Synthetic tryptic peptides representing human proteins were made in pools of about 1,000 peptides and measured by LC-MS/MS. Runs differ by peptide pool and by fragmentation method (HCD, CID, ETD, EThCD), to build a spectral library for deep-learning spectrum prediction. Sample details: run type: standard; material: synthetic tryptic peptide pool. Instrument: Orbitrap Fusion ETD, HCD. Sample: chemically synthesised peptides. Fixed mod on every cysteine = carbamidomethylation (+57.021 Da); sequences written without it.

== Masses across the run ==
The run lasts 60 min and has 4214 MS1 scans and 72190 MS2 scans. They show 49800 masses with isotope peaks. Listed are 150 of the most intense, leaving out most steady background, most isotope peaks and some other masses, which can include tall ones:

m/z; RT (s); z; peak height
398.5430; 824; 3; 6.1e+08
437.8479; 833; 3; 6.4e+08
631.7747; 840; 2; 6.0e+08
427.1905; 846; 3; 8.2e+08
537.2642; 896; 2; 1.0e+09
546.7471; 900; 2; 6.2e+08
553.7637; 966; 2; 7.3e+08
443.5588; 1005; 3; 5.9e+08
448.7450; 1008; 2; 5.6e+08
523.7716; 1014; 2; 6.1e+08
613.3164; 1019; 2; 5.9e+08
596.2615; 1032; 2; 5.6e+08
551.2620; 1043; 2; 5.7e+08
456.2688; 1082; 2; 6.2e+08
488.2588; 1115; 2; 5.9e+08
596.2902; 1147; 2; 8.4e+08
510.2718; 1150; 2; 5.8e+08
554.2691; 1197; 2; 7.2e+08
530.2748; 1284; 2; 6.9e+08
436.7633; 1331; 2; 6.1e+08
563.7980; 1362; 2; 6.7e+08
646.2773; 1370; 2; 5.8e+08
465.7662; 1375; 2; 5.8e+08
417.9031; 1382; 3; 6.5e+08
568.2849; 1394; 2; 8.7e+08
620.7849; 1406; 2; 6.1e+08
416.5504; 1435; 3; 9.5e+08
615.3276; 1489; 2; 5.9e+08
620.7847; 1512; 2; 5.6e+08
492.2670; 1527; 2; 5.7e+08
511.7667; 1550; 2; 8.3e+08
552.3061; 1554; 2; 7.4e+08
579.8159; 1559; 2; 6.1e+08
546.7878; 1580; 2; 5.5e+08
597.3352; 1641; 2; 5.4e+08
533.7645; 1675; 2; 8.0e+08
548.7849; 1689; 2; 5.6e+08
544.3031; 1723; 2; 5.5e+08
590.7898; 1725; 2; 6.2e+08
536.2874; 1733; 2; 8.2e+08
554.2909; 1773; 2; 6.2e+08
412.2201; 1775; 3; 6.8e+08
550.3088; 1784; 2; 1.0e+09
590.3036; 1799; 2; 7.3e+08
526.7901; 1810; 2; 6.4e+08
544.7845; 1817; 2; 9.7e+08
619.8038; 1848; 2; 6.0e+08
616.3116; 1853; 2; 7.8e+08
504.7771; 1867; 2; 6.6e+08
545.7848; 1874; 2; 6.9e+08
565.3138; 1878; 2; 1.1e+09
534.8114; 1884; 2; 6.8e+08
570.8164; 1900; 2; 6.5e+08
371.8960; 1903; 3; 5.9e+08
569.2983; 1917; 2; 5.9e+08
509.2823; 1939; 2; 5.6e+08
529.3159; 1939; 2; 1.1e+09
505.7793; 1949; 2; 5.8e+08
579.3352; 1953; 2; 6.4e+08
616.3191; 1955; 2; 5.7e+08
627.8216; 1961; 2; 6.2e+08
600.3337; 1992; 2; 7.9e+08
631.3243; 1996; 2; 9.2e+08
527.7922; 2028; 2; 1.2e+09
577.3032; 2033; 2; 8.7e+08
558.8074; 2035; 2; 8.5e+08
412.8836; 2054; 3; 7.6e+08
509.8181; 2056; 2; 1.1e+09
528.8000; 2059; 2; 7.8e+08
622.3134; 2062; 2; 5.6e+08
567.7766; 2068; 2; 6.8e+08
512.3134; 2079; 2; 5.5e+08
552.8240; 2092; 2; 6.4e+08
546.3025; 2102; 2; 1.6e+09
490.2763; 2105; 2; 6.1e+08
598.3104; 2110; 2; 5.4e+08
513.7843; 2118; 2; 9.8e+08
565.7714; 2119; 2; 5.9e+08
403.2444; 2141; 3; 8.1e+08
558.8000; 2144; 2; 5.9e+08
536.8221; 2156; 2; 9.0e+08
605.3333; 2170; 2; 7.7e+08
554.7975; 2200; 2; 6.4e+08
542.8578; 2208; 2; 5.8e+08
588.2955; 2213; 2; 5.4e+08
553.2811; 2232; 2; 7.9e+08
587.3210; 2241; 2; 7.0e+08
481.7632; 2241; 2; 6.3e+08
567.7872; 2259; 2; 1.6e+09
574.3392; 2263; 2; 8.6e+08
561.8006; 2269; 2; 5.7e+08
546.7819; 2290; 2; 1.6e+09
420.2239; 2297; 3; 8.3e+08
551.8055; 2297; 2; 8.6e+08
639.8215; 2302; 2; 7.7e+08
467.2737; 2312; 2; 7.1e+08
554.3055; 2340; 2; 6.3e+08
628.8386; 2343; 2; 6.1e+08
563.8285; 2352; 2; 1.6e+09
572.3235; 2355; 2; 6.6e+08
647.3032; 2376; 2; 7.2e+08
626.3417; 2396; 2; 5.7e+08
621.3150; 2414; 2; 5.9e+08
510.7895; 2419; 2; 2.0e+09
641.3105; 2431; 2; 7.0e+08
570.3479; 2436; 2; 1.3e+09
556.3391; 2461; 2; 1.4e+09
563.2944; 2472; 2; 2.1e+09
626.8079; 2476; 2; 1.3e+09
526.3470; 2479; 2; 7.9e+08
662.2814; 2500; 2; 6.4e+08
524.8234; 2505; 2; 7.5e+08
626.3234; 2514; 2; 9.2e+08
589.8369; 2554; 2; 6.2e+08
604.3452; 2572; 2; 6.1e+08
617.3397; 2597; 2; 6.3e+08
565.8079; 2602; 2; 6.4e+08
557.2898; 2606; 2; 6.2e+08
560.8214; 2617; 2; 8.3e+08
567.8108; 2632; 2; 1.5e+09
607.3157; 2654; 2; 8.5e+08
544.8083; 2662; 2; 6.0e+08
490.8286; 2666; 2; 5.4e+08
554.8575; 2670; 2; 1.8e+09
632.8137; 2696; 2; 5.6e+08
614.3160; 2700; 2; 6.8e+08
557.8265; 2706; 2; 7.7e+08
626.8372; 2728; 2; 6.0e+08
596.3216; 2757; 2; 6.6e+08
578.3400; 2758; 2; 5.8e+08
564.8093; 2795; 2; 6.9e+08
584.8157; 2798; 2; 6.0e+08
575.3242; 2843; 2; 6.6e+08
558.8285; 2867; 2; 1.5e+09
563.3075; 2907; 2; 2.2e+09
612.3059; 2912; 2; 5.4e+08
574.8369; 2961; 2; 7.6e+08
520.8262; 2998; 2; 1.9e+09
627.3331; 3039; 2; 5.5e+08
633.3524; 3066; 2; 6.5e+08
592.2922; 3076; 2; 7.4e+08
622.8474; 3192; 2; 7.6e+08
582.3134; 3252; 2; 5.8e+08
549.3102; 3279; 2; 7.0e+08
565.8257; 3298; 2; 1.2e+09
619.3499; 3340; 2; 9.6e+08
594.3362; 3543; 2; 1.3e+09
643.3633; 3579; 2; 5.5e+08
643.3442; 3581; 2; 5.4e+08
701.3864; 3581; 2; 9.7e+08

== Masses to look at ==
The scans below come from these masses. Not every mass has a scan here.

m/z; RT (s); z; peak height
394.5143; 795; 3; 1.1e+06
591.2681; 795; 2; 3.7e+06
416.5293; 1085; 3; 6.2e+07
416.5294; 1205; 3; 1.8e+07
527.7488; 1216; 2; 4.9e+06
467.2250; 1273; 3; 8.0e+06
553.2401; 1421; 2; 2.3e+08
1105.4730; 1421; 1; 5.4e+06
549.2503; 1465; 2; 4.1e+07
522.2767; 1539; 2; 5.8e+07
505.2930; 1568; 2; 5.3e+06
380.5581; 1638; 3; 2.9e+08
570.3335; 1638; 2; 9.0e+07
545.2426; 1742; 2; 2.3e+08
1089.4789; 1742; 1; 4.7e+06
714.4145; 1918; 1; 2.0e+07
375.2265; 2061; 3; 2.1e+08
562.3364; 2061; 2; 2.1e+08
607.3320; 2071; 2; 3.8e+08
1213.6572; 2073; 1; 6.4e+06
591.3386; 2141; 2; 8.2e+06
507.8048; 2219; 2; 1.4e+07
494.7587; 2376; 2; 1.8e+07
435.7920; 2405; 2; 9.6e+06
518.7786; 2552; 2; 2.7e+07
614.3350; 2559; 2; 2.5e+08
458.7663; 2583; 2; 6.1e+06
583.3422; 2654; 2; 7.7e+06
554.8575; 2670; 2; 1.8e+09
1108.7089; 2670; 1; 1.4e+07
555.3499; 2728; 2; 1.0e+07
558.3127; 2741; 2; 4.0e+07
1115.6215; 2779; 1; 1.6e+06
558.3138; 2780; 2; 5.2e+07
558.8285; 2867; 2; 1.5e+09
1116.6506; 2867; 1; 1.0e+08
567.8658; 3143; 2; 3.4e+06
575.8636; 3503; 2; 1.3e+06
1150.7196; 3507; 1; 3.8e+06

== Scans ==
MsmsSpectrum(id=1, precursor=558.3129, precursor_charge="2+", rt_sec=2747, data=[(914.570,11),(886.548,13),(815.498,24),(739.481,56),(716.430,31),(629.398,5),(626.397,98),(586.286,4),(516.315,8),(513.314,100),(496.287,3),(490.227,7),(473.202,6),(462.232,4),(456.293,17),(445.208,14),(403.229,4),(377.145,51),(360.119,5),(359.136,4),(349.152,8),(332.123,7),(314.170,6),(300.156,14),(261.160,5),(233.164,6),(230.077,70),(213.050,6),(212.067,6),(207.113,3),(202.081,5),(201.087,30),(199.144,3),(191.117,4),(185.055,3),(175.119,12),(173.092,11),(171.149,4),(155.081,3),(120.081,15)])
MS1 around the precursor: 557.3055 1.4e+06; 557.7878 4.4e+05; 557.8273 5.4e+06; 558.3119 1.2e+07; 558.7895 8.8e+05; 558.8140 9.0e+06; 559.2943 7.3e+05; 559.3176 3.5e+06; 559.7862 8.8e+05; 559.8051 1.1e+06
Fragment annotation:
y5: 513.314
y6: 626.397
b2: 230.077
y7: 739.481
b3: 377.145
y4: 456.293
imm F: 120.081
y8: 886.548
y1: 175.119
a3: 349.152
b4: 490.227
FL-CO internal: 233.164
b2-H2O: 212.067
b4-NH3: 473.202
b2-NH3: 213.050
FL internal: 261.160
a2: 202.081
b3-NH3: 360.119
a4: 462.232
b5-NH3: 586.286
b3-H2O: 359.136
y5-NH3: 496.287
GP internal: 155.081
Candidate peptides: {"DNFLLGPALR": "99%"}
Likely also present: AEVVSLLLDR [z=2] - b2 201.087, b3 300.156, y3 403.229, y4 516.315, y5 629.398, y6 716.430, y7 815.498, y8 914.570

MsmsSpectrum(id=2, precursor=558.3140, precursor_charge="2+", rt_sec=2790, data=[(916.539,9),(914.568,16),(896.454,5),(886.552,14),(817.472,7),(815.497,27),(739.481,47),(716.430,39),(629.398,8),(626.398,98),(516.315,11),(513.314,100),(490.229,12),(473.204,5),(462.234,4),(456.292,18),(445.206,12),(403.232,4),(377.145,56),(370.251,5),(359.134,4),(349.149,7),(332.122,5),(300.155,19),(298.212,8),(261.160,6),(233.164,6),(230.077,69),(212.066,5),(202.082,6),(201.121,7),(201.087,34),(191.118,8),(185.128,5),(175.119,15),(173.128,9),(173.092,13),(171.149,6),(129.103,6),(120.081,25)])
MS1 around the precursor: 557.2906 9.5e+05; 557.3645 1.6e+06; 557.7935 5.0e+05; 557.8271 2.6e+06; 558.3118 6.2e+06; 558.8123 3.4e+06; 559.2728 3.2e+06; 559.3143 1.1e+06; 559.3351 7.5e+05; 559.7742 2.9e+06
The same precursor as scan 1. Recurring here: scan 1's b3, b4, y1, y4, y5, y6, y7 and y8.
Fragment annotation:
y5: 513.314
y6: 626.398
b2: 230.077
b3: 377.145
y7: 739.481
imm F: 120.081
y4: 456.292
y1: 175.119
y8: 886.552
b4: 490.229
a3: 349.149
FL internal: 261.160
FL-CO internal: 233.164
a2: 202.082
AL internal: 185.128
b4-NH3: 473.204
b2-H2O: 212.066
b3-H2O: 359.134
a4: 462.234
Candidate peptides: {"DNFLLGPALR": "99%"}
Likely also present: AEVVSLLLDR [z=2] - b2 201.087, b3 300.155, y3 403.232, y4 516.315, y5 629.398, y6 716.430, y7 815.497, y8 914.568

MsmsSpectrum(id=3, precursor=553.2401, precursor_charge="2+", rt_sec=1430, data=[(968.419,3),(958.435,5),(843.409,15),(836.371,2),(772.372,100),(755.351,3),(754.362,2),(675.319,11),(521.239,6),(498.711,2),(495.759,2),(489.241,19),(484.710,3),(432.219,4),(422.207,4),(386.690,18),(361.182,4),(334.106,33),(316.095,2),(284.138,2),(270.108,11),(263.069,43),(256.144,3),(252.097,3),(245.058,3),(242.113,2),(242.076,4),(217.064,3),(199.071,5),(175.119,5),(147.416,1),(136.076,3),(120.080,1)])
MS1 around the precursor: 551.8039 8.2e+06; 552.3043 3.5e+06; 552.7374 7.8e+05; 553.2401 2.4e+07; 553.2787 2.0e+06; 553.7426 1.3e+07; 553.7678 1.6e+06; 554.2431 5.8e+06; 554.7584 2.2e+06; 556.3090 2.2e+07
Fragment annotation:
y7: 772.372
b2: 263.069
b3: 334.106
y5: 489.241
y7(2+): 386.690
y8: 843.409
y6: 675.319
b3-CH4SO: 270.108
parent-CH4SO(2+): 521.239
y9: 958.435
y1: 175.119
b2-CH4SO: 199.071
y3: 361.182
y4: 432.219
y8(2+): 422.207
b2-H2O: 245.058
PW-CO internal: 256.144
y7-NH3: 755.351
PW internal: 284.138
b3-H2O: 316.095
y7-H2O: 754.362
Candidate peptides: {"M[+15.9949]DAPWGAGER": "99%"}

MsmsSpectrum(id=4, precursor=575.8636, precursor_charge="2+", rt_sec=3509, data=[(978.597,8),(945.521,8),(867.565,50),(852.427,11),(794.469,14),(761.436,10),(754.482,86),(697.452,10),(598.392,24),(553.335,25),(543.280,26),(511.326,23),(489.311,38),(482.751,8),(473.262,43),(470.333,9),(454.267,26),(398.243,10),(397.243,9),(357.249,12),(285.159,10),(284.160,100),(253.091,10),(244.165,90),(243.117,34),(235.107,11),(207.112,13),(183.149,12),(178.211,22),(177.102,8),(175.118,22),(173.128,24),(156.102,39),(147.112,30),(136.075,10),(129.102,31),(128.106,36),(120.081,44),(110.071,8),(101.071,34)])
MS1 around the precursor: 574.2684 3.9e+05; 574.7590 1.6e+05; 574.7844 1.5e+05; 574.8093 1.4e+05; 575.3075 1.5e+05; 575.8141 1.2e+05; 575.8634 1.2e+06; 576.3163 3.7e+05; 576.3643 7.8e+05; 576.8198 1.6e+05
Fragment annotation:
b2: 284.160
y2: 244.165
y7: 754.482
y8: 867.565
b1: 156.102
a1: 128.106
imm Q: 101.071
y1-H2O: 129.102
y1: 147.112
b4: 454.267
b5: 553.335
y5: 598.392
b7: 794.469
y3: 357.249
QLGV internal: 398.243
y6: 697.452
GVQ internal: 285.159
b3: 397.243
y4: 470.333
y9-NH3: 978.597
Candidate peptides: {"[+42.0106]-LQLGVQLLPK": "90%"}

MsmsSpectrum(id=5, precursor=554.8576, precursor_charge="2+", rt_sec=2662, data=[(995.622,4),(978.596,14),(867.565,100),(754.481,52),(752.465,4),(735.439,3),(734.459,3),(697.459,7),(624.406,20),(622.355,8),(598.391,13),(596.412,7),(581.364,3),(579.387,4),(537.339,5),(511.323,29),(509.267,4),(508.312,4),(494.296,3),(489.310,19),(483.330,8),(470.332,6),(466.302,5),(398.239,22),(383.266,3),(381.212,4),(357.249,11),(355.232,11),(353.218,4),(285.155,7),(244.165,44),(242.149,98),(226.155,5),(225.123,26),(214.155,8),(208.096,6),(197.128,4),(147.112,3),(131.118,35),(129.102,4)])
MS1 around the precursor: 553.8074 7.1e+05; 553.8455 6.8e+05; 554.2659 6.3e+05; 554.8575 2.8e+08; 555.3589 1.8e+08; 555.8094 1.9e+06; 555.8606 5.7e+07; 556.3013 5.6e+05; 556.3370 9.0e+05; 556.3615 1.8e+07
Compared with scan 4, this peptide measures about 42.01 Da lighter. The peaks in common include scan 4's y1, y2, y3, y4, y5, y6, y7 and y8. Moved by the same mass: scan 4's b2 to 242.149, b3 to 355.232, b5 to 511.323, b7 to 752.465.
Fragment annotation:
y8: 867.565
b2: 242.149
y7: 754.481
y2: 244.165
b5: 511.323
b2-NH3: 225.123
QLGV internal: 398.239
y9-NH3: 978.596
y5: 598.391
y3: 357.249
b3: 355.232
a2: 214.155
a5: 483.330
b6-NH3: 622.355
GVQ internal: 285.155
y6: 697.459
y4: 470.332
y2-H2O: 226.155
b7: 752.465
y9: 995.622
y1-H2O: 129.102
y1: 147.112
b7-NH3: 735.439
b5-NH3: 494.296
b7-H2O: 734.459
y5-NH3: 581.364
Candidate peptides: {"LQLGVQLLPK": "99%"}

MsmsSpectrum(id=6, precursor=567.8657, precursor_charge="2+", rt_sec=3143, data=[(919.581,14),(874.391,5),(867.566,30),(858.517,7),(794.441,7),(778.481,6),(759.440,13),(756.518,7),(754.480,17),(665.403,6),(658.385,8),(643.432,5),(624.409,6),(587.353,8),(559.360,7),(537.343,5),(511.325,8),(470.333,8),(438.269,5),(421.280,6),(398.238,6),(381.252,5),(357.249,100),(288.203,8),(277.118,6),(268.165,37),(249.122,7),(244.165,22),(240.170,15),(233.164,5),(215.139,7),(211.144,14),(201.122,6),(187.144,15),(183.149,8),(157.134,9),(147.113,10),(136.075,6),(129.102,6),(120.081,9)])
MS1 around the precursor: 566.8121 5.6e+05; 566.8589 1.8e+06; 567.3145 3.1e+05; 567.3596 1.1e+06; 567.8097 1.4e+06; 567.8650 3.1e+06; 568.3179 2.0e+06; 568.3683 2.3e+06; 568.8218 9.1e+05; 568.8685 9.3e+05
Relative to scan 5, the neutral mass is about 26.02 Da heavier. Recurring here: scan 5's y1, y2, y3, y4, y7 and y8. Moved by the same mass: scan 5's b2 to 268.165, b3 to 381.252, b5 to 537.343, b7 to 778.481.
Fragment annotation:
y3: 357.249
b2: 268.165
y8: 867.566
y2: 244.165
y7: 754.480
a2: 240.170
LP internal: 211.144
y1: 147.113
LP-CO internal: 183.149
y4: 470.333
b6: 665.403
b7: 778.481
y1-H2O: 129.102
QLGV internal: 398.238
b3: 381.252
b5: 537.343
b4: 438.269
Candidate peptides: {"[+26.0157]-LQLGVQLLPK": "85%", "none of these": "15%"}

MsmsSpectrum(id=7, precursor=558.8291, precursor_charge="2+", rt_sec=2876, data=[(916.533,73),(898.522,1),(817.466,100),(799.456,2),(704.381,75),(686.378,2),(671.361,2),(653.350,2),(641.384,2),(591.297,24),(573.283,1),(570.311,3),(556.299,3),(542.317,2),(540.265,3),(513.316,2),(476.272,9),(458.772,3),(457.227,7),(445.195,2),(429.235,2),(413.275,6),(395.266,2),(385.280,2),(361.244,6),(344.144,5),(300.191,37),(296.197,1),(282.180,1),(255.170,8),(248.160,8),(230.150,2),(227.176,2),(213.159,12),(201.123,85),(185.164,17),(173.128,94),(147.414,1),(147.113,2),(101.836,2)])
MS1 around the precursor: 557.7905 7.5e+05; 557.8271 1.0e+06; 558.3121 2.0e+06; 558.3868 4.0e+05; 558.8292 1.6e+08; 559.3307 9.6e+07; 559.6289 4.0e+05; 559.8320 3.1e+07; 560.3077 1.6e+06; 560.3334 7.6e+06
Fragment annotation:
y7: 817.466
a2: 173.128
b2: 201.123
y6: 704.381
y8: 916.533
b3: 300.191
y5: 591.297
LV-CO internal: 185.164
LV internal: 213.159
y4: 476.272
y2: 248.160
LLDD internal: 457.227
y3: 361.244
b4: 413.275
LDD internal: 344.144
y8(2+): 458.772
LL internal: 227.176
DDLT internal: 445.195
y7-H2O: 799.456
y1: 147.113
b6: 641.384
b4-H2O: 395.266
y2-H2O: 230.150
a4: 385.280
b3-H2O: 282.180
y8-H2O: 898.522
y5-H2O: 573.283
Candidate peptides: {"SLVLLDDLTK": "99%"}

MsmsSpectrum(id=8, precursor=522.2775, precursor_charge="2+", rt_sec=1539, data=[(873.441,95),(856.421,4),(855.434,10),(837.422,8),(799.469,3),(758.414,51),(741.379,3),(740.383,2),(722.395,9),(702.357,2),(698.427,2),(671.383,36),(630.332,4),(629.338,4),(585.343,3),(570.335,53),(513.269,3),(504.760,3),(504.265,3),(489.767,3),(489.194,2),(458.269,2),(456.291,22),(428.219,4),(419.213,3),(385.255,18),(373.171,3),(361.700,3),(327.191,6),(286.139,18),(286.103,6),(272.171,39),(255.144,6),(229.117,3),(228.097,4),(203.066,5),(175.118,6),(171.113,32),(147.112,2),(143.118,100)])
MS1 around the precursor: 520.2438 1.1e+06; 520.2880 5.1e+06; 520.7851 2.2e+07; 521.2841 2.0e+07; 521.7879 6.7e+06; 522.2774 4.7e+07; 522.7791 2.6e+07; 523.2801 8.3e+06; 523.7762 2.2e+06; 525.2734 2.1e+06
Fragment annotation:
a2: 143.118
y8: 873.441
y5: 570.335
y7: 758.414
y2: 272.171
y6: 671.383
b2: 171.113
y4: 456.291
b3: 286.139
y3: 385.255
y8-H2O: 855.434
y2-NH3: 255.144
y6-H2O(2+): 327.191
y1: 175.118
DS internal: 203.066
y8-H2O(2+): 428.219
y8-NH3: 856.421
parent-H2O(2+): 513.269
b4: 373.171
ID internal: 229.117
Candidate peptides: {"GIDSTNALPR": "99%"}

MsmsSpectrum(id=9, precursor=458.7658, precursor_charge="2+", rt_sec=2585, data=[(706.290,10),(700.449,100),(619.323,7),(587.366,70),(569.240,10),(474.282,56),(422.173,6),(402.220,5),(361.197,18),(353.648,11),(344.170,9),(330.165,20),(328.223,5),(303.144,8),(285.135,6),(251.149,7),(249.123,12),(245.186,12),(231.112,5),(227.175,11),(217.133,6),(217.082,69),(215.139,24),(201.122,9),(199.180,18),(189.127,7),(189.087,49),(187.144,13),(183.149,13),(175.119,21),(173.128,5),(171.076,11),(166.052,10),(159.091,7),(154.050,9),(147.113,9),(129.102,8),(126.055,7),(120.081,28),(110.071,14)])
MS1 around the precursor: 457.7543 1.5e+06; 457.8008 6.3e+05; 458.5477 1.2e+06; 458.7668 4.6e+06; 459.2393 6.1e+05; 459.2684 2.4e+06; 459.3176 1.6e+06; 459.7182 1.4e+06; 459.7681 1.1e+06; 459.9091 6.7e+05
Fragment annotation:
y5: 700.449
y4: 587.366
b2: 217.082
y3: 474.282
a2: 189.087
y1: 175.119
b3: 330.165
y2: 361.197
LL-CO internal: 199.180
LL internal: 227.175
y2-NH3: 344.170
imm W: 159.091
Candidate peptides: {"SELLLWR": "98%"}

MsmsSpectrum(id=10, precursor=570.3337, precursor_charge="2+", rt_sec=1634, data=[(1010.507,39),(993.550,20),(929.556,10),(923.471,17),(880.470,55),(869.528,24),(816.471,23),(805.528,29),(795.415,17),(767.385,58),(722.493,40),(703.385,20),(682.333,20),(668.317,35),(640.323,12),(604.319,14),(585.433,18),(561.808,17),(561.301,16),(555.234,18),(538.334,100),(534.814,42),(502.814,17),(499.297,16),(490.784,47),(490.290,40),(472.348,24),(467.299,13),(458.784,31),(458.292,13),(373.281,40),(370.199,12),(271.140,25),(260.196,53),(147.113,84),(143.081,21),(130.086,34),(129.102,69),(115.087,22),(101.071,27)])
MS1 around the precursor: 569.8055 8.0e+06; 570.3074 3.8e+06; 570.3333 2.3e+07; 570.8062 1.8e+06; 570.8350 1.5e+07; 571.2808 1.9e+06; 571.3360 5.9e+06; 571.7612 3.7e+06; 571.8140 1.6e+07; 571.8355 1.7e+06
Fragment annotation:
parent-CH4SO(2+): 538.334
y1: 147.113
y1-H2O: 129.102
b7: 767.385
b8: 880.470
y2: 260.196
y8-NH3(2+): 490.784
y9(2+): 534.814
y3: 373.281
y6: 722.493
b6: 668.317
y1-NH3: 130.086
y7-CH4SO: 805.528
imm Q: 101.071
b3: 271.140
y7: 869.528
y4: 472.348
b8-CH4SO: 816.471
a2: 115.087
b2: 143.081
b9: 993.550
b7-CH4SO: 703.385
b5: 555.234
y5: 585.433
y9-CH4SO(2+): 502.814
y8(2+): 499.297
b6-CH4SO: 604.319
y8-CH4SO(2+): 467.299
a6: 640.323
b9-CH4SO: 929.556
Candidate peptides: {"AAQM[+15.9949]HLVLLK": "99%"}

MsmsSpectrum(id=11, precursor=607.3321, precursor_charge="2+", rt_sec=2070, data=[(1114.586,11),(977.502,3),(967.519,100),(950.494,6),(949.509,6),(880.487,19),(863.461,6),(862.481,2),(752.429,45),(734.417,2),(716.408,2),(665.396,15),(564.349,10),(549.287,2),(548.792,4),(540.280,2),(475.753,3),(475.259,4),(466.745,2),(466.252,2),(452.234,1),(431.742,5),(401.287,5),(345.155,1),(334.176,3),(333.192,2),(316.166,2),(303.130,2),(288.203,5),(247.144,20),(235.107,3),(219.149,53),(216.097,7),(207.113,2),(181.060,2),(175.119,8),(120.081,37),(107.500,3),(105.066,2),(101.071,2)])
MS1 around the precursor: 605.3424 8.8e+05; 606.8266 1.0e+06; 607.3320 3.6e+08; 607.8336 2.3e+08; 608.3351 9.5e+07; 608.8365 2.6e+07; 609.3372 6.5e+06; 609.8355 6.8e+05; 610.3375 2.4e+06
Fragment annotation:
y8: 967.519
a2: 219.149
y6: 752.429
imm F: 120.081
b2: 247.144
y7: 880.487
y5: 665.396
y9: 1114.586
y4: 564.349
y1: 175.119
SQ internal: 216.097
y7-NH3: 863.461
y8-NH3: 950.494
y8-H2O: 949.509
y3: 401.287
y2: 288.203
y7-H2O(2+): 431.742
y8-H2O(2+): 475.259
y9-H2O(2+): 548.792
b3: 334.176
FS internal: 235.107
y8-NH3(2+): 475.753
FS-CO internal: 207.113
imm Q: 101.071
y6-H2O: 734.417
b3-H2O: 316.166
y7-H2O: 862.481
SQS internal: 303.130
y9-H2O(2+) 13C: 549.287
Candidate peptides: {"VFSQSTYLIR": "99%"}

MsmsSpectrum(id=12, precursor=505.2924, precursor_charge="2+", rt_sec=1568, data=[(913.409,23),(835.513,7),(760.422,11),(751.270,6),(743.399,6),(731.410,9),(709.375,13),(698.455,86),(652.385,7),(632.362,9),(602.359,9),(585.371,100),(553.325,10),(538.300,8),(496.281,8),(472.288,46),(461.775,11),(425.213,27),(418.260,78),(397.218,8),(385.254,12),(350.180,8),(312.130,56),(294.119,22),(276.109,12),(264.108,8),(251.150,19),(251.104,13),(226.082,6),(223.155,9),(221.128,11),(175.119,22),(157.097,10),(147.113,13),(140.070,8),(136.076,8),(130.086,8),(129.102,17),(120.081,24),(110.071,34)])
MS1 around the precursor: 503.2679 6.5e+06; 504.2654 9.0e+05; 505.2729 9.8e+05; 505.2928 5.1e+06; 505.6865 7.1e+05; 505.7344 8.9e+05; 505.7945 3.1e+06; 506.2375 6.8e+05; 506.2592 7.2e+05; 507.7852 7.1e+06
Fragment annotation:
y5: 585.371
y6: 698.455
y7(2+): 418.260
b3: 312.130
y4: 472.288
imm H: 110.071
b4: 425.213
y1: 175.119
b3-H2O: 294.119
HL internal: 251.150
y3: 385.254
y8(2+): 461.775
HL-CO internal: 223.155
b5: 538.300
a4: 397.218
y7: 835.513
Candidate peptides: {"SSHLLSPLR": "99%"}

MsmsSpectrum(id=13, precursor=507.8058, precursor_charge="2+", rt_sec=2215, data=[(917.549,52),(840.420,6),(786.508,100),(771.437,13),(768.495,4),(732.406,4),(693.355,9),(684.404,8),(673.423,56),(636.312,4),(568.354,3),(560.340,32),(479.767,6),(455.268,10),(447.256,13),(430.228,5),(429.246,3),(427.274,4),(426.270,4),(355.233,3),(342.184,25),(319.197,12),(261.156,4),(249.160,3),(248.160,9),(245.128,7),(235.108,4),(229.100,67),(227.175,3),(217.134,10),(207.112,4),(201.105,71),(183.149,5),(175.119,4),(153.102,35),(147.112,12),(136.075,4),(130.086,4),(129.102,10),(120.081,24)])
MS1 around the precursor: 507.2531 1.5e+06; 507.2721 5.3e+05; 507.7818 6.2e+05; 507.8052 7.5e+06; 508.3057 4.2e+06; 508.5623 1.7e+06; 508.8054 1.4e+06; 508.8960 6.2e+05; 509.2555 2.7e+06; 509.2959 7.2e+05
Fragment annotation:
y7: 786.508
a2: 201.105
b2: 229.100
y6: 673.423
y8: 917.549
y5: 560.340
b3: 342.184
y4: 447.256
y3: 319.197
y1: 147.112
b4: 455.268
MI-CO internal: 217.134
y1-H2O: 129.102
y2: 248.160
MI internal: 245.128
y4-NH3: 430.228
y1-NH3: 130.086
y7-H2O: 768.495
a4: 427.274
LLQA internal: 426.270
b5: 568.354
LLQ internal: 355.233
y2 13C: 249.160
IL internal: 227.175
y4-H2O: 429.246
Candidate peptides: {"PMILLQATK": "99%"}

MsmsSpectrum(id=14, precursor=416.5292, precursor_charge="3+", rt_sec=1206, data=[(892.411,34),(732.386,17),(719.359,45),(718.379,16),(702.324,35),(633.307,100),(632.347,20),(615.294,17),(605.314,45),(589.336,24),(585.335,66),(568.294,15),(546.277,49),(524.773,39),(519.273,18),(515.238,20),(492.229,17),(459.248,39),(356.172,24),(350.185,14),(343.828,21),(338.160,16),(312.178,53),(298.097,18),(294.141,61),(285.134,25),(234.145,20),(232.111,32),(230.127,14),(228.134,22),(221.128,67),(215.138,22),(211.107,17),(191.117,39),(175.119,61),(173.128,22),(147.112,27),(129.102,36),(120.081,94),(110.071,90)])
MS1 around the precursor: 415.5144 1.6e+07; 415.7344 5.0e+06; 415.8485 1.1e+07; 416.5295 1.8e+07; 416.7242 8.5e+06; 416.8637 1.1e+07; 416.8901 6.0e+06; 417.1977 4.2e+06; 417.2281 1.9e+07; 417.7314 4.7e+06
Fragment annotation:
y5: 633.307
imm F: 120.081
imm H: 110.071
y1: 175.119
y2: 312.178
y4: 546.277
y3: 459.248
a2: 191.117
y7: 892.411
FH internal: 285.134
b3: 356.172
y8(3+): 343.828
y8(2+): 515.238
HC internal: 298.097
y6: 732.386
b3-H2O: 338.160
y3(2+): 230.127
Candidate peptides: {"AFHCVSSFHR": "99%"}

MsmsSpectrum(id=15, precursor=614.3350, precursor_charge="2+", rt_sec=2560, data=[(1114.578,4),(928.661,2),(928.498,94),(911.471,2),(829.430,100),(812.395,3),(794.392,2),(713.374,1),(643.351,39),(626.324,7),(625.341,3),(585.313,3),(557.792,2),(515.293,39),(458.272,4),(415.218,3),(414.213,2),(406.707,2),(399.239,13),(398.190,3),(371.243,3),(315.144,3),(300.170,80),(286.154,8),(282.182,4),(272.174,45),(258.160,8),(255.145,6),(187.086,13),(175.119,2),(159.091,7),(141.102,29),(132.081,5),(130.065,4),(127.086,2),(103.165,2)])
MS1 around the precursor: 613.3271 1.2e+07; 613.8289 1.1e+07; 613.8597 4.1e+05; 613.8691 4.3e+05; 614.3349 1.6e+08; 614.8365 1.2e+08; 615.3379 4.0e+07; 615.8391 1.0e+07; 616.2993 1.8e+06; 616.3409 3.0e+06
Fragment annotation:
y7: 829.430
y8: 928.498
b2: 300.170
y2: 272.174
y5: 515.293
y6: 643.351
b3: 399.239
WV-CO internal: 258.160
WV internal: 286.154
imm W: 159.091
y6-NH3: 626.324
y2-NH3: 255.145
y9: 1114.578
y4: 458.272
WQ internal: 315.144
b4: 585.313
y7(2+): 415.218
y6-H2O: 625.341
y3: 371.243
y7-NH3: 812.395
VWQ internal: 414.213
y1: 175.119
y8-NH3: 911.471
y7-NH3(2+): 406.707
y9(2+): 557.792
b5: 713.374
Candidate peptides: {"LWVWQGSVPR": "99%"}

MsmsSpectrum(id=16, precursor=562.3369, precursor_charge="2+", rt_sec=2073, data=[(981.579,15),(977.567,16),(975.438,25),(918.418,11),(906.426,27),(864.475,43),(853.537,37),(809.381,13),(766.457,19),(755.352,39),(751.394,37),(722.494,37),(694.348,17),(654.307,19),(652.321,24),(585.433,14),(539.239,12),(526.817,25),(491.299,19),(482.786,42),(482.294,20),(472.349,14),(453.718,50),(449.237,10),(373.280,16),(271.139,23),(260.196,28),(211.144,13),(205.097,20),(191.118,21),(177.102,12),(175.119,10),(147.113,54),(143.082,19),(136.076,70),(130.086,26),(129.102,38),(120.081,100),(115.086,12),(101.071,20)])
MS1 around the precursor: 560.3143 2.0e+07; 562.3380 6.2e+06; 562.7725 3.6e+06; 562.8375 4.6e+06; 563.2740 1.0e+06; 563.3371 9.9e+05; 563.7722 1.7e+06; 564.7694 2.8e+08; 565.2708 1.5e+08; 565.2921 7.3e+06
Relative to scan 10, this peptide measures about 15.99 Da lighter. The peaks in common include scan 10's b2, b3, y1, y2, y3, y4, y5 and y6. Shifted by that mass: scan 10's b5 to 539.239, b6 to 652.321, b7 to 751.394, b8 to 864.475, b9 to 977.567.
Fragment annotation:
y1: 147.113
b8: 864.475
y8-NH3(2+): 482.786
y1-H2O: 129.102
y6: 722.494
b7: 751.394
y7: 853.537
y2: 260.196
y1-NH3: 130.086
y9(2+): 526.817
b6: 652.321
b3: 271.139
imm Q: 101.071
y8(2+): 491.299
b2: 143.082
b9: 977.567
y3: 373.280
y8: 981.579
y5: 585.433
y4: 472.349
b5: 539.239
a2: 115.086
Candidate peptides: {"AAQMHLVLLK": "99%"}

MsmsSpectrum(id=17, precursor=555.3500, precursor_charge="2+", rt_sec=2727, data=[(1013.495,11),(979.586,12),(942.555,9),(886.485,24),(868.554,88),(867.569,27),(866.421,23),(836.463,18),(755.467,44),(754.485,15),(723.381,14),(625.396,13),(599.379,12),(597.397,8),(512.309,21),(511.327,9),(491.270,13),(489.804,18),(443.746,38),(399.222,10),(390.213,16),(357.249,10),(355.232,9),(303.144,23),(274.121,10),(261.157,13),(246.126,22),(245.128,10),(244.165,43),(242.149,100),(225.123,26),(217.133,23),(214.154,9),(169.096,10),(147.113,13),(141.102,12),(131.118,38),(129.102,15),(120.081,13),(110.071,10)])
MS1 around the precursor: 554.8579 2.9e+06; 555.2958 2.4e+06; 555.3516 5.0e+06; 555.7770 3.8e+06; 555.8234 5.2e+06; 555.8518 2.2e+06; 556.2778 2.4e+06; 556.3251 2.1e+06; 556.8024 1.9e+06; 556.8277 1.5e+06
Against scan 5, the neutral mass is about 0.98 Da heavier. Shared peaks include that scan's b2, b3, b5, y1, y2 and y3. Moved by the same mass: scan 5's y5 to 599.379, y7 to 755.467, y8 to 868.554.
Fragment annotation:
b2: 242.149
y8: 868.554
y7: 755.467
y2: 244.165
b2-NH3: 225.123
y1-H2O: 129.102
y1: 147.113
y9-NH3: 979.586
y5: 599.379
LGVQ[+0.9840] internal: 399.222
y3: 357.249
b5: 511.327
a2: 214.154
b3: 355.232
Candidate peptides: {"LQLGVQ[+0.9840]LLPK": "98%"}

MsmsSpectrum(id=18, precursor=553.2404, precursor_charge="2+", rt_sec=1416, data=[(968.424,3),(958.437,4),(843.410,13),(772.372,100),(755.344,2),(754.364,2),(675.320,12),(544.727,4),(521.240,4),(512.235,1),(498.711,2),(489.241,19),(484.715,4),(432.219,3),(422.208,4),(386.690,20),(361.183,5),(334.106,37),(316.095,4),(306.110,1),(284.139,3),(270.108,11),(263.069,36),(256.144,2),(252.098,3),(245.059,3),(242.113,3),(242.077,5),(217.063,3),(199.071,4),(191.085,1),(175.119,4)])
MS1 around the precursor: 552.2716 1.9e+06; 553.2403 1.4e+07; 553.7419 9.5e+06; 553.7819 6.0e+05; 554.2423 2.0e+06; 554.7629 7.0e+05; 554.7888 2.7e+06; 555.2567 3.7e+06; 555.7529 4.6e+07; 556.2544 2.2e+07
Same precursor as scan 3 and at about the same time. Recurring here: that scan's y4, y5, y6, y7, y7(2+), y8, y8(2+) and y9.
Fragment annotation:
y7: 772.372
b3: 334.106
b2: 263.069
y7(2+): 386.690
y5: 489.241
y8: 843.410
y6: 675.320
b3-CH4SO: 270.108
y3: 361.183
y8(2+): 422.208
y9: 958.437
b2-CH4SO: 199.071
parent-CH4SO(2+): 521.240
parent-NH3(2+): 544.727
b3-H2O: 316.095
y1: 175.119
y4: 432.219
b2-H2O: 245.059
PW internal: 284.139
PW-CO internal: 256.144
y7-NH3: 755.344
y7-H2O: 754.364
a3: 306.110
Candidate peptides: {"M[+15.9949]DAPWGAGER": "99%"}

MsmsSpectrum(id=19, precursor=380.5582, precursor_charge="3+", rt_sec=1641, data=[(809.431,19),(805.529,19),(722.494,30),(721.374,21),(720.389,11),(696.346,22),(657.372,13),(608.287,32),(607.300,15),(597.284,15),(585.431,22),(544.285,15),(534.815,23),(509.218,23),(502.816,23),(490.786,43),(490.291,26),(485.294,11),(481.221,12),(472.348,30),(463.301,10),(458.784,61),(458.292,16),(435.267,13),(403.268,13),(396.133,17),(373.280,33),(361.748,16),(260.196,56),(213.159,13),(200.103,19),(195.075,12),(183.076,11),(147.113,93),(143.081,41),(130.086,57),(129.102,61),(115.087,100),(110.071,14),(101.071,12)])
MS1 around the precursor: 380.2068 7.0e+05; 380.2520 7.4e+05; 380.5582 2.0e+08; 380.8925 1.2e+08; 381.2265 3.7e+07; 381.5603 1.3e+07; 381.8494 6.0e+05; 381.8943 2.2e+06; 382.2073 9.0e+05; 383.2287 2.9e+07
Same neutral mass as scan 10, at another charge and at about the same time. Recurring here: scan 10's b2, y1, y2, y3, y4, y5, y6 and y9(2+).
Fragment annotation:
a2: 115.087
y1: 147.113
y1-H2O: 129.102
y1-NH3: 130.086
y2: 260.196
y8-NH3(2+): 490.786
b2: 143.081
y3: 373.280
y6: 722.494
y4: 472.348
y9(2+): 534.815
y9-CH4SO(2+): 502.816
y5: 585.431
y7-CH4SO: 805.529
AQ internal: 200.103
y6(2+): 361.748
imm H: 110.071
y7(2+): 435.267
y7-CH4SO(2+): 403.268
LV internal: 213.159
imm Q: 101.071
HLVL internal: 463.301
Candidate peptides: {"AAQM[+15.9949]HLVLLK": "99%"}

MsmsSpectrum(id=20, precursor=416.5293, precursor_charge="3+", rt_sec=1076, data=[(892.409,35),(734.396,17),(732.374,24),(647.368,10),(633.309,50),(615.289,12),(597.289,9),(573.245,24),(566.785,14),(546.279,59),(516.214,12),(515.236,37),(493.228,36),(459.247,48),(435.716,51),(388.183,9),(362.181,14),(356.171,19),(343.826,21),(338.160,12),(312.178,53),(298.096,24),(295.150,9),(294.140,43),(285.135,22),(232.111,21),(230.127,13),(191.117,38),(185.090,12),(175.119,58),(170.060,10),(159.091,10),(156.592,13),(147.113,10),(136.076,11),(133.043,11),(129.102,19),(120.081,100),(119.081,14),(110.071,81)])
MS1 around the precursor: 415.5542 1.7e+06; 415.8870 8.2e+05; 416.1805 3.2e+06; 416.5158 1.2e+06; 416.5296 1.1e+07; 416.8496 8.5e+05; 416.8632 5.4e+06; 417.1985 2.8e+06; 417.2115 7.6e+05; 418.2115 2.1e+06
The same precursor as scan 14, but 2 min earlier. Shared peaks include scan 14's y3, y3(2+), y4, y5, y6, y7, y8(2+) and y8(3+).
Fragment annotation:
imm F: 120.081
imm H: 110.071
y4: 546.279
y1: 175.119
y2: 312.178
y5: 633.309
y3: 459.247
a2: 191.117
y8(2+): 515.236
y7: 892.409
y6: 732.374
HC internal: 298.096
FH internal: 285.135
y8(3+): 343.826
b3: 356.171
y2(2+): 156.592
y3(2+): 230.127
b3-H2O: 338.160
imm C(cam): 133.043
y2-NH3: 295.150
Candidate peptides: {"AFHCVSSFHR": "99%"}

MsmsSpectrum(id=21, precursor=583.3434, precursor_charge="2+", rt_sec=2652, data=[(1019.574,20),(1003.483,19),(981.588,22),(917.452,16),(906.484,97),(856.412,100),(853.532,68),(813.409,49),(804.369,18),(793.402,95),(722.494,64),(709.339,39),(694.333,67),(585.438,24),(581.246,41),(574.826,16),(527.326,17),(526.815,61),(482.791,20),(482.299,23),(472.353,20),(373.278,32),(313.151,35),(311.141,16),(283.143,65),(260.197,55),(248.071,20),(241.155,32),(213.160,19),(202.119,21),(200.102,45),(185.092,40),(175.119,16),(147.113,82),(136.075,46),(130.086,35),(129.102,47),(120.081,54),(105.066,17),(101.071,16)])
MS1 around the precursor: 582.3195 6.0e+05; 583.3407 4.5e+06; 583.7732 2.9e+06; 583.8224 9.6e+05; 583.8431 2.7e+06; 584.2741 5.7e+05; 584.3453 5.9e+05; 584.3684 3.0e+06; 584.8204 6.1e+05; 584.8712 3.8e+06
Compared with scan 16, the neutral mass is about 42.01 Da heavier. Recurring here: scan 16's y2, y3, y4, y5, y6, y7, y8 and y9(2+). Moved by the same mass: that scan's b2 to 185.092, b3 to 313.151, b5 to 581.246, b6 to 694.333, b7 to 793.402.
Fragment annotation:
b8: 906.484
b7: 793.402
y1: 147.113
y7: 853.532
b6: 694.333
y6: 722.494
y9(2+): 526.815
y2: 260.197
y1-H2O: 129.102
AQ internal: 200.102
b5: 581.246
b2: 185.092
y1-NH3: 130.086
b3: 313.151
y3: 373.278
y5: 585.438
y8: 981.588
y8-NH3(2+): 482.791
b9: 1019.574
y4: 472.353
LV internal: 213.160
y9(2+) 13C: 527.326
imm Q: 101.071
parent-NH3(2+): 574.826
Candidate peptides: {"[+42.0106]-AAQMHLVLLK": "90%"}

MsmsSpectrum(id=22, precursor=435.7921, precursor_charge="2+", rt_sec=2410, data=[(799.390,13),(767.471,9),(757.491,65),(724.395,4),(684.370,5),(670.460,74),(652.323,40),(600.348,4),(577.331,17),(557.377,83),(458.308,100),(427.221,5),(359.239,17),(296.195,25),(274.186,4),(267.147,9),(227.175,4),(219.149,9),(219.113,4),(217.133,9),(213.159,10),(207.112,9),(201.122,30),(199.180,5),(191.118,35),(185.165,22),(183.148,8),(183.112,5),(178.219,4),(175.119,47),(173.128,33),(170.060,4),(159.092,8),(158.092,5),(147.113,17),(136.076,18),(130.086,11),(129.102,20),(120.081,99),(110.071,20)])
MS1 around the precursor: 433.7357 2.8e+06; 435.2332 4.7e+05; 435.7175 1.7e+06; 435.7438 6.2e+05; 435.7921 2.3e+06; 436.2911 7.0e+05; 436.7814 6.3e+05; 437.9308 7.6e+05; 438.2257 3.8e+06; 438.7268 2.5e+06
Fragment annotation: no ion series assigned
Candidate peptides: unknown

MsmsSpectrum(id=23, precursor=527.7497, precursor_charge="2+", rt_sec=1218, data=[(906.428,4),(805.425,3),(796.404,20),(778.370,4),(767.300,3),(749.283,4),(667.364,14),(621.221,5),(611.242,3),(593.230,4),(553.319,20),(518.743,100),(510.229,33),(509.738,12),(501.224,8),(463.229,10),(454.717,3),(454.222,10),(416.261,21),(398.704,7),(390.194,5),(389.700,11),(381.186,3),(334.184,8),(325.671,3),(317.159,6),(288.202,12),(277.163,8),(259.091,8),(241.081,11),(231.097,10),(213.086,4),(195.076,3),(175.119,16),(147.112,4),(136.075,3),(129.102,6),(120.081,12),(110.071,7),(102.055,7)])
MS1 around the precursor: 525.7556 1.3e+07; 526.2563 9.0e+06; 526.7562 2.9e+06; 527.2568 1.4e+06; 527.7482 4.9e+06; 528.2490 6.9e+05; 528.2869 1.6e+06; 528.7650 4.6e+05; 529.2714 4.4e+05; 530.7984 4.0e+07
Fragment annotation:
parent-H2O(2+): 518.743
y3: 416.261
y6: 796.404
y4: 553.319
y1: 175.119
y5: 667.364
y2: 288.202
b2-H2O: 241.081
y6-H2O(2+): 389.700
a2: 231.097
y7(2+): 463.229
y7-H2O(2+): 454.222
y4(2+): 277.163
y5(2+): 334.184
b2: 259.091
y6(2+): 398.704
a1: 102.055
imm H: 110.071
b5-H2O: 621.221
y6-NH3(2+): 390.194
b6-H2O: 749.283
y5-NH3(2+): 325.671
y7-NH3(2+): 454.717
b6: 767.300
Candidate peptides: {"EEENHQLR": "99%"}

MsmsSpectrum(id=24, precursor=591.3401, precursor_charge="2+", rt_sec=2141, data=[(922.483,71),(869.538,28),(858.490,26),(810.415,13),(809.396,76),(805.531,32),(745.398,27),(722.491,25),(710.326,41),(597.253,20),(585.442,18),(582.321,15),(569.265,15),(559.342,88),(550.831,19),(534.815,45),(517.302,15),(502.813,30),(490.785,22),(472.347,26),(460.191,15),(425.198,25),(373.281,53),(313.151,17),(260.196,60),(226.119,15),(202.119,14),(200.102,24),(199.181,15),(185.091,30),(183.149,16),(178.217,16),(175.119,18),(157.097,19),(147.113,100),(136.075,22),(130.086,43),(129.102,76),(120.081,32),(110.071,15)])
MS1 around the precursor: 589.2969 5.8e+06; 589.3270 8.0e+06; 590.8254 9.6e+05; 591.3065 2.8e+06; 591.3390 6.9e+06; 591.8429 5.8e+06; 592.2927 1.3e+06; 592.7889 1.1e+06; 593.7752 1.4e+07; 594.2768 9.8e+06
Compared with scan 21, this peptide measures about 15.99 Da heavier. Shared peaks include scan 21's b2, b3, y1, y2, y3, y4, y5 and y6. Shifted by that mass: scan 21's b5 to 597.253, b6 to 710.326, b7 to 809.396, b8 to 922.483, y7 to 869.538.
Fragment annotation:
y1: 147.113
parent-CH4SO(2+): 559.342
y1-H2O: 129.102
b7: 809.396
b8: 922.483
y2: 260.196
y3: 373.281
y9(2+): 534.815
y1-NH3: 130.086
b6: 710.326
y7-CH4SO: 805.531
b2: 185.091
y9-CH4SO(2+): 502.813
y7: 869.538
b7-CH4SO: 745.398
b8-CH4SO: 858.490
y4: 472.347
y6: 722.491
AQ internal: 200.102
y8-NH3(2+): 490.785
b5: 597.253
a2: 157.097
y5: 585.442
b3: 313.151
b4: 460.191
imm H: 110.071
Candidate peptides: {"[+42.0106]-AAQM[+15.9949]HLVLLK": "90%"}

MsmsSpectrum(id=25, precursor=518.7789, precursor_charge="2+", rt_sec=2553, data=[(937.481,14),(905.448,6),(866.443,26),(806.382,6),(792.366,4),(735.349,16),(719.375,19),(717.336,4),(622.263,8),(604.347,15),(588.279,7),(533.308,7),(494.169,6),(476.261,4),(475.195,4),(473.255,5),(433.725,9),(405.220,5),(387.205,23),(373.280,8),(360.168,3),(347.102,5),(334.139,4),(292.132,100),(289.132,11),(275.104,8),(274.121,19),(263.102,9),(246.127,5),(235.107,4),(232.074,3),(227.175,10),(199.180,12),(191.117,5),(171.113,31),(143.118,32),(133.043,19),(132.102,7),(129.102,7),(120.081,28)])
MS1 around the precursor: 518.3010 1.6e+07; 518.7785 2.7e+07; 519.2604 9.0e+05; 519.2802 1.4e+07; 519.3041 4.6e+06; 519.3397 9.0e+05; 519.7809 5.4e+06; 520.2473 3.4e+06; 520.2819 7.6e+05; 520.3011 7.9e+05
Fragment annotation:
a2: 143.118
b2: 171.113
imm F: 120.081
y7: 866.443
imm C(cam): 133.043
y6: 719.375
y5: 604.347
y8: 937.481
y2-H2O: 227.175
y7(2+): 433.725
y3: 373.280
y1: 132.102
y4: 533.308
FDAC internal: 494.169
b8: 905.448
DAC internal: 347.102
ACKL internal: 473.255
AFD internal: 334.139
b7: 792.366
DACK internal: 475.195
ACK internal: 360.168
Candidate peptides: {"VAFDACKLL": "99%"}

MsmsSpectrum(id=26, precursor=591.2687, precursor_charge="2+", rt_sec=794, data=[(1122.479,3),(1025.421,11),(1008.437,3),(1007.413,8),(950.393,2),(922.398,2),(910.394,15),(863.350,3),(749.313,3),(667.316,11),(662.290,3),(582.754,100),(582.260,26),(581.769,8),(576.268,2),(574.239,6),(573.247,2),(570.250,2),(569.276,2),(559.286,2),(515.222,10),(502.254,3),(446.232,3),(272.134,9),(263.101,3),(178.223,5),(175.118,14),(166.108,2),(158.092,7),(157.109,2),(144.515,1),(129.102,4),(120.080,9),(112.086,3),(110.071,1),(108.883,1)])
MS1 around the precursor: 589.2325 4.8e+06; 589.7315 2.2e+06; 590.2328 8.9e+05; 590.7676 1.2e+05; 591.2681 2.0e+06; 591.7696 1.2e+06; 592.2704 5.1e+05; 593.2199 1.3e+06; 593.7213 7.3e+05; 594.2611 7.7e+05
Fragment annotation:
parent-NH3(2+): 582.754
parent-H2O(2+): 582.260
y8: 910.394
y1: 175.118
y9: 1025.421
y6: 667.316
b4: 515.222
imm F: 120.080
b2: 272.134
b9: 1007.413
y1-NH3: 158.092
b7: 863.350
b5: 662.290
b6: 749.313
imm R-NH3: 112.086
y1-H2O: 157.109
a8: 922.398
b8: 950.393
Candidate peptides: {"RDNEFSNSGR": "99%"}

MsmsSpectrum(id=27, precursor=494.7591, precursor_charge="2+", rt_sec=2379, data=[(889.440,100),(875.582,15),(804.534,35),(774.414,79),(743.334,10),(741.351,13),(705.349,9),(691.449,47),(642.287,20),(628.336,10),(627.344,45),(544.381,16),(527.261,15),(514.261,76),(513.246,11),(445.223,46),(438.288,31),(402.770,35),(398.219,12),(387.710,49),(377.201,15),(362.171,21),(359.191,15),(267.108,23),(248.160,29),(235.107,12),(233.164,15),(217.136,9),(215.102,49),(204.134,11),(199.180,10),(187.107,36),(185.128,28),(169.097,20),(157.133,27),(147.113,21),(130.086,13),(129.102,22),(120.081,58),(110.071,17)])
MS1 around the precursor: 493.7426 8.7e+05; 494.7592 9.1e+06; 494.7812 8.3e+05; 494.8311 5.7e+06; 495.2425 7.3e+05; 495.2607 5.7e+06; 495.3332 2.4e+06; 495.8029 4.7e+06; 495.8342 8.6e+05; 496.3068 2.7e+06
Fragment annotation:
y7: 889.440
y6: 774.414
y4: 514.261
imm F: 120.081
b2: 215.102
y6(2+): 387.710
y7(2+): 445.223
y5: 627.344
a2: 187.107
y2: 248.160
HE internal: 267.108
y1-H2O: 129.102
b3: 362.171
y1: 147.113
imm H: 110.071
y3: 377.201
FLHE internal: 527.261
y3-H2O: 359.191
b6: 741.351
y1-NH3: 130.086
FLH internal: 398.219
DFLH internal: 513.246
Candidate peptides: {"VDFLHETK": "99%"}

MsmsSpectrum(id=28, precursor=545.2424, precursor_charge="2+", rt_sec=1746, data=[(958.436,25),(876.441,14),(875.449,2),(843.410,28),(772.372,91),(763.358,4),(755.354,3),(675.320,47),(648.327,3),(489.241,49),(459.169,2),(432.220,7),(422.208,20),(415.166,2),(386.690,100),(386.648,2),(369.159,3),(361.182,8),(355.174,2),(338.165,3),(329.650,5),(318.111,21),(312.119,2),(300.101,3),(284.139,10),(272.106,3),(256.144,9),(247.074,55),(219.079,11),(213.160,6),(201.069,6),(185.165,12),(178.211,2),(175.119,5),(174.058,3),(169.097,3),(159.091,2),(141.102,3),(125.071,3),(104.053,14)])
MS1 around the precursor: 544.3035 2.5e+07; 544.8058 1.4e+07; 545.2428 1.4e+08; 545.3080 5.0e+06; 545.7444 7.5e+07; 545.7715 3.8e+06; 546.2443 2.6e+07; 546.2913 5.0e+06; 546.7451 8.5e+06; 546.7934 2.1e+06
Against scan 3, this peptide measures about 16.00 Da lighter. The peaks in common include that scan's y4, y5, y6, y7, y7(2+), y8, y8(2+) and y9. Shifted by that mass: scan 3's b2 to 247.074, b3 to 318.111.
Fragment annotation:
y7(2+): 386.690
y7: 772.372
b2: 247.074
y5: 489.241
y6: 675.320
y8: 843.410
y9: 958.436
b3: 318.111
y8(2+): 422.208
imm M: 104.053
a2: 219.079
PW internal: 284.139
PW-CO internal: 256.144
y3: 361.182
y4: 432.220
y1: 175.119
y6-NH3(2+): 329.650
y6(2+): 338.165
AP internal: 169.097
AP-CO internal: 141.102
b3-H2O: 300.101
imm W: 159.091
b4: 415.166
APW internal: 355.174
Candidate peptides: {"MDAPWGAGER": "99%"}

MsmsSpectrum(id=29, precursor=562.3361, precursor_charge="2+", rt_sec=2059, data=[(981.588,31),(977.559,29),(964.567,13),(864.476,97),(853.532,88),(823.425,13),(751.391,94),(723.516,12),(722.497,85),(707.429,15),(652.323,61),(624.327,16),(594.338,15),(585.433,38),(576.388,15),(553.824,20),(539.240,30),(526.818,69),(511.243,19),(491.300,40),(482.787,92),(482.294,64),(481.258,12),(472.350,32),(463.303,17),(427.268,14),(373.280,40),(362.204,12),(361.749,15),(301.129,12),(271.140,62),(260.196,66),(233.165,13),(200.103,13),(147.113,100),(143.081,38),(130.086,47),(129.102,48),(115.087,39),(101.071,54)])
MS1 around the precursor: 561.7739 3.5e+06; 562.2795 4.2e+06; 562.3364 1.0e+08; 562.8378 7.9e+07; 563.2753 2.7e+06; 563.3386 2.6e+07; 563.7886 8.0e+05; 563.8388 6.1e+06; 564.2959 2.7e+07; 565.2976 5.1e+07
Same precursor as scan 16 and at about the same time. Recurring here: scan 16's y3, y4, y5, y6, y7, y8, y8(2+) and y9(2+).
Fragment annotation:
y1: 147.113
b8: 864.476
b7: 751.391
y8-NH3(2+): 482.787
y7: 853.532
y6: 722.497
y9(2+): 526.818
y2: 260.196
b3: 271.140
b6: 652.323
imm Q: 101.071
y1-H2O: 129.102
y1-NH3: 130.086
y3: 373.280
y8(2+): 491.300
a2: 115.087
y5: 585.433
b2: 143.081
y4: 472.350
y8: 981.588
b5: 539.240
b9: 977.559
parent-NH3(2+): 553.824
a5: 511.243
HLVL internal: 463.303
a6: 624.327
y6(2+): 361.749
y7(2+): 427.268
y8-NH3: 964.567
AQ internal: 200.103
MHLV internal: 481.258
Candidate peptides: {"AAQMHLVLLK": "99%"}

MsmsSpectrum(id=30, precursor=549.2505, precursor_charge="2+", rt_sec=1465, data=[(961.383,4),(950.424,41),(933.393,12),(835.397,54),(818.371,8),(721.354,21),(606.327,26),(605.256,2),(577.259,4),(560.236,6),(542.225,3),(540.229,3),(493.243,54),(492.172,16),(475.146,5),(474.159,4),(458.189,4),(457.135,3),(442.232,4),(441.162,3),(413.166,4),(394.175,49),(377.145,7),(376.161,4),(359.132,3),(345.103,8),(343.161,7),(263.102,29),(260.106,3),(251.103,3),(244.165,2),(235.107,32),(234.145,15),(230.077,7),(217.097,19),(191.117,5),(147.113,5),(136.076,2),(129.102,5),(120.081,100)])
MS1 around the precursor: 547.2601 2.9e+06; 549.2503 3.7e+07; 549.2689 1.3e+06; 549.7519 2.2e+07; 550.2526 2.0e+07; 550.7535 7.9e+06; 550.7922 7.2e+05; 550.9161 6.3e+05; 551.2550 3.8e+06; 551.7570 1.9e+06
Fragment annotation:
imm F: 120.081
y4: 493.243
y7: 835.397
y3: 394.175
y8: 950.424
a2: 235.107
b2: 263.102
y5: 606.327
y6: 721.354
b4: 492.172
y2: 234.145
DND internal: 345.103
y7-NH3: 818.371
NDI internal: 343.161
DN internal: 230.077
b3: 377.145
y1: 147.113
y1-H2O: 129.102
b4-NH3: 475.146
y3-H2O: 376.161
a5: 577.259
NDIV internal: 442.232
DNDI internal: 458.189
b4-H2O: 474.159
VC internal: 260.106
b3-H2O: 359.132
b5: 605.256
Candidate peptides: {"FDNDIVCSK": "99%"}

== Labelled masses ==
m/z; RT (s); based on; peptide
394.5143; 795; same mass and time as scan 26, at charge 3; RDNEFSNSGR
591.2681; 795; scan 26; RDNEFSNSGR
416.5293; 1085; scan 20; AFHCVSSFHR
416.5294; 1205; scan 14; AFHCVSSFHR
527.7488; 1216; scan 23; EEENHQLR
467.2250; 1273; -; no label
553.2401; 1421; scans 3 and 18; M[+15.9949]DAPWGAGER
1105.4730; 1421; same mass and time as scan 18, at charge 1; M[+15.9949]DAPWGAGER
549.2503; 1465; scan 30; FDNDIVCSK
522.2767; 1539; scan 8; GIDSTNALPR
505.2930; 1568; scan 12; SSHLLSPLR
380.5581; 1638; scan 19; AAQM[+15.9949]HLVLLK
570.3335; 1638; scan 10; AAQM[+15.9949]HLVLLK
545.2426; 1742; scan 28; MDAPWGAGER
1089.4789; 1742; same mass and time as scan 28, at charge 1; MDAPWGAGER
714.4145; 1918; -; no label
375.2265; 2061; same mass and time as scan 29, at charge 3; AAQMHLVLLK
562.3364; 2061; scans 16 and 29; AAQMHLVLLK
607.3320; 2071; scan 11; VFSQSTYLIR
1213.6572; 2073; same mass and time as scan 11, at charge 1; VFSQSTYLIR
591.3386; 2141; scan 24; [+42.0106]-AAQM[+15.9949]HLVLLK
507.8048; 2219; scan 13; PMILLQATK
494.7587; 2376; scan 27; VDFLHETK
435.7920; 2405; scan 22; no label
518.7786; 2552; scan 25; VAFDACKLL
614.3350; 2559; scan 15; LWVWQGSVPR
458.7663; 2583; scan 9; SELLLWR
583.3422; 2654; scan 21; [+42.0106]-AAQMHLVLLK
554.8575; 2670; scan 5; LQLGVQLLPK
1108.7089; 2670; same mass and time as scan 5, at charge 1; LQLGVQLLPK
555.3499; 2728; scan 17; LQLGVQ[+0.9840]LLPK
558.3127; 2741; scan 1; DNFLLGPALR
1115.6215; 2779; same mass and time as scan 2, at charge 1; DNFLLGPALR
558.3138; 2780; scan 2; DNFLLGPALR
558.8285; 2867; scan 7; SLVLLDDLTK
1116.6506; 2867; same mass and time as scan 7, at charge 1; SLVLLDDLTK
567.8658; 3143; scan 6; [+26.0157]-LQLGVQLLPK
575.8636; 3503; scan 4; [+42.0106]-LQLGVQLLPK
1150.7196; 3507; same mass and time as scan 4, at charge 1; [+42.0106]-LQLGVQLLPK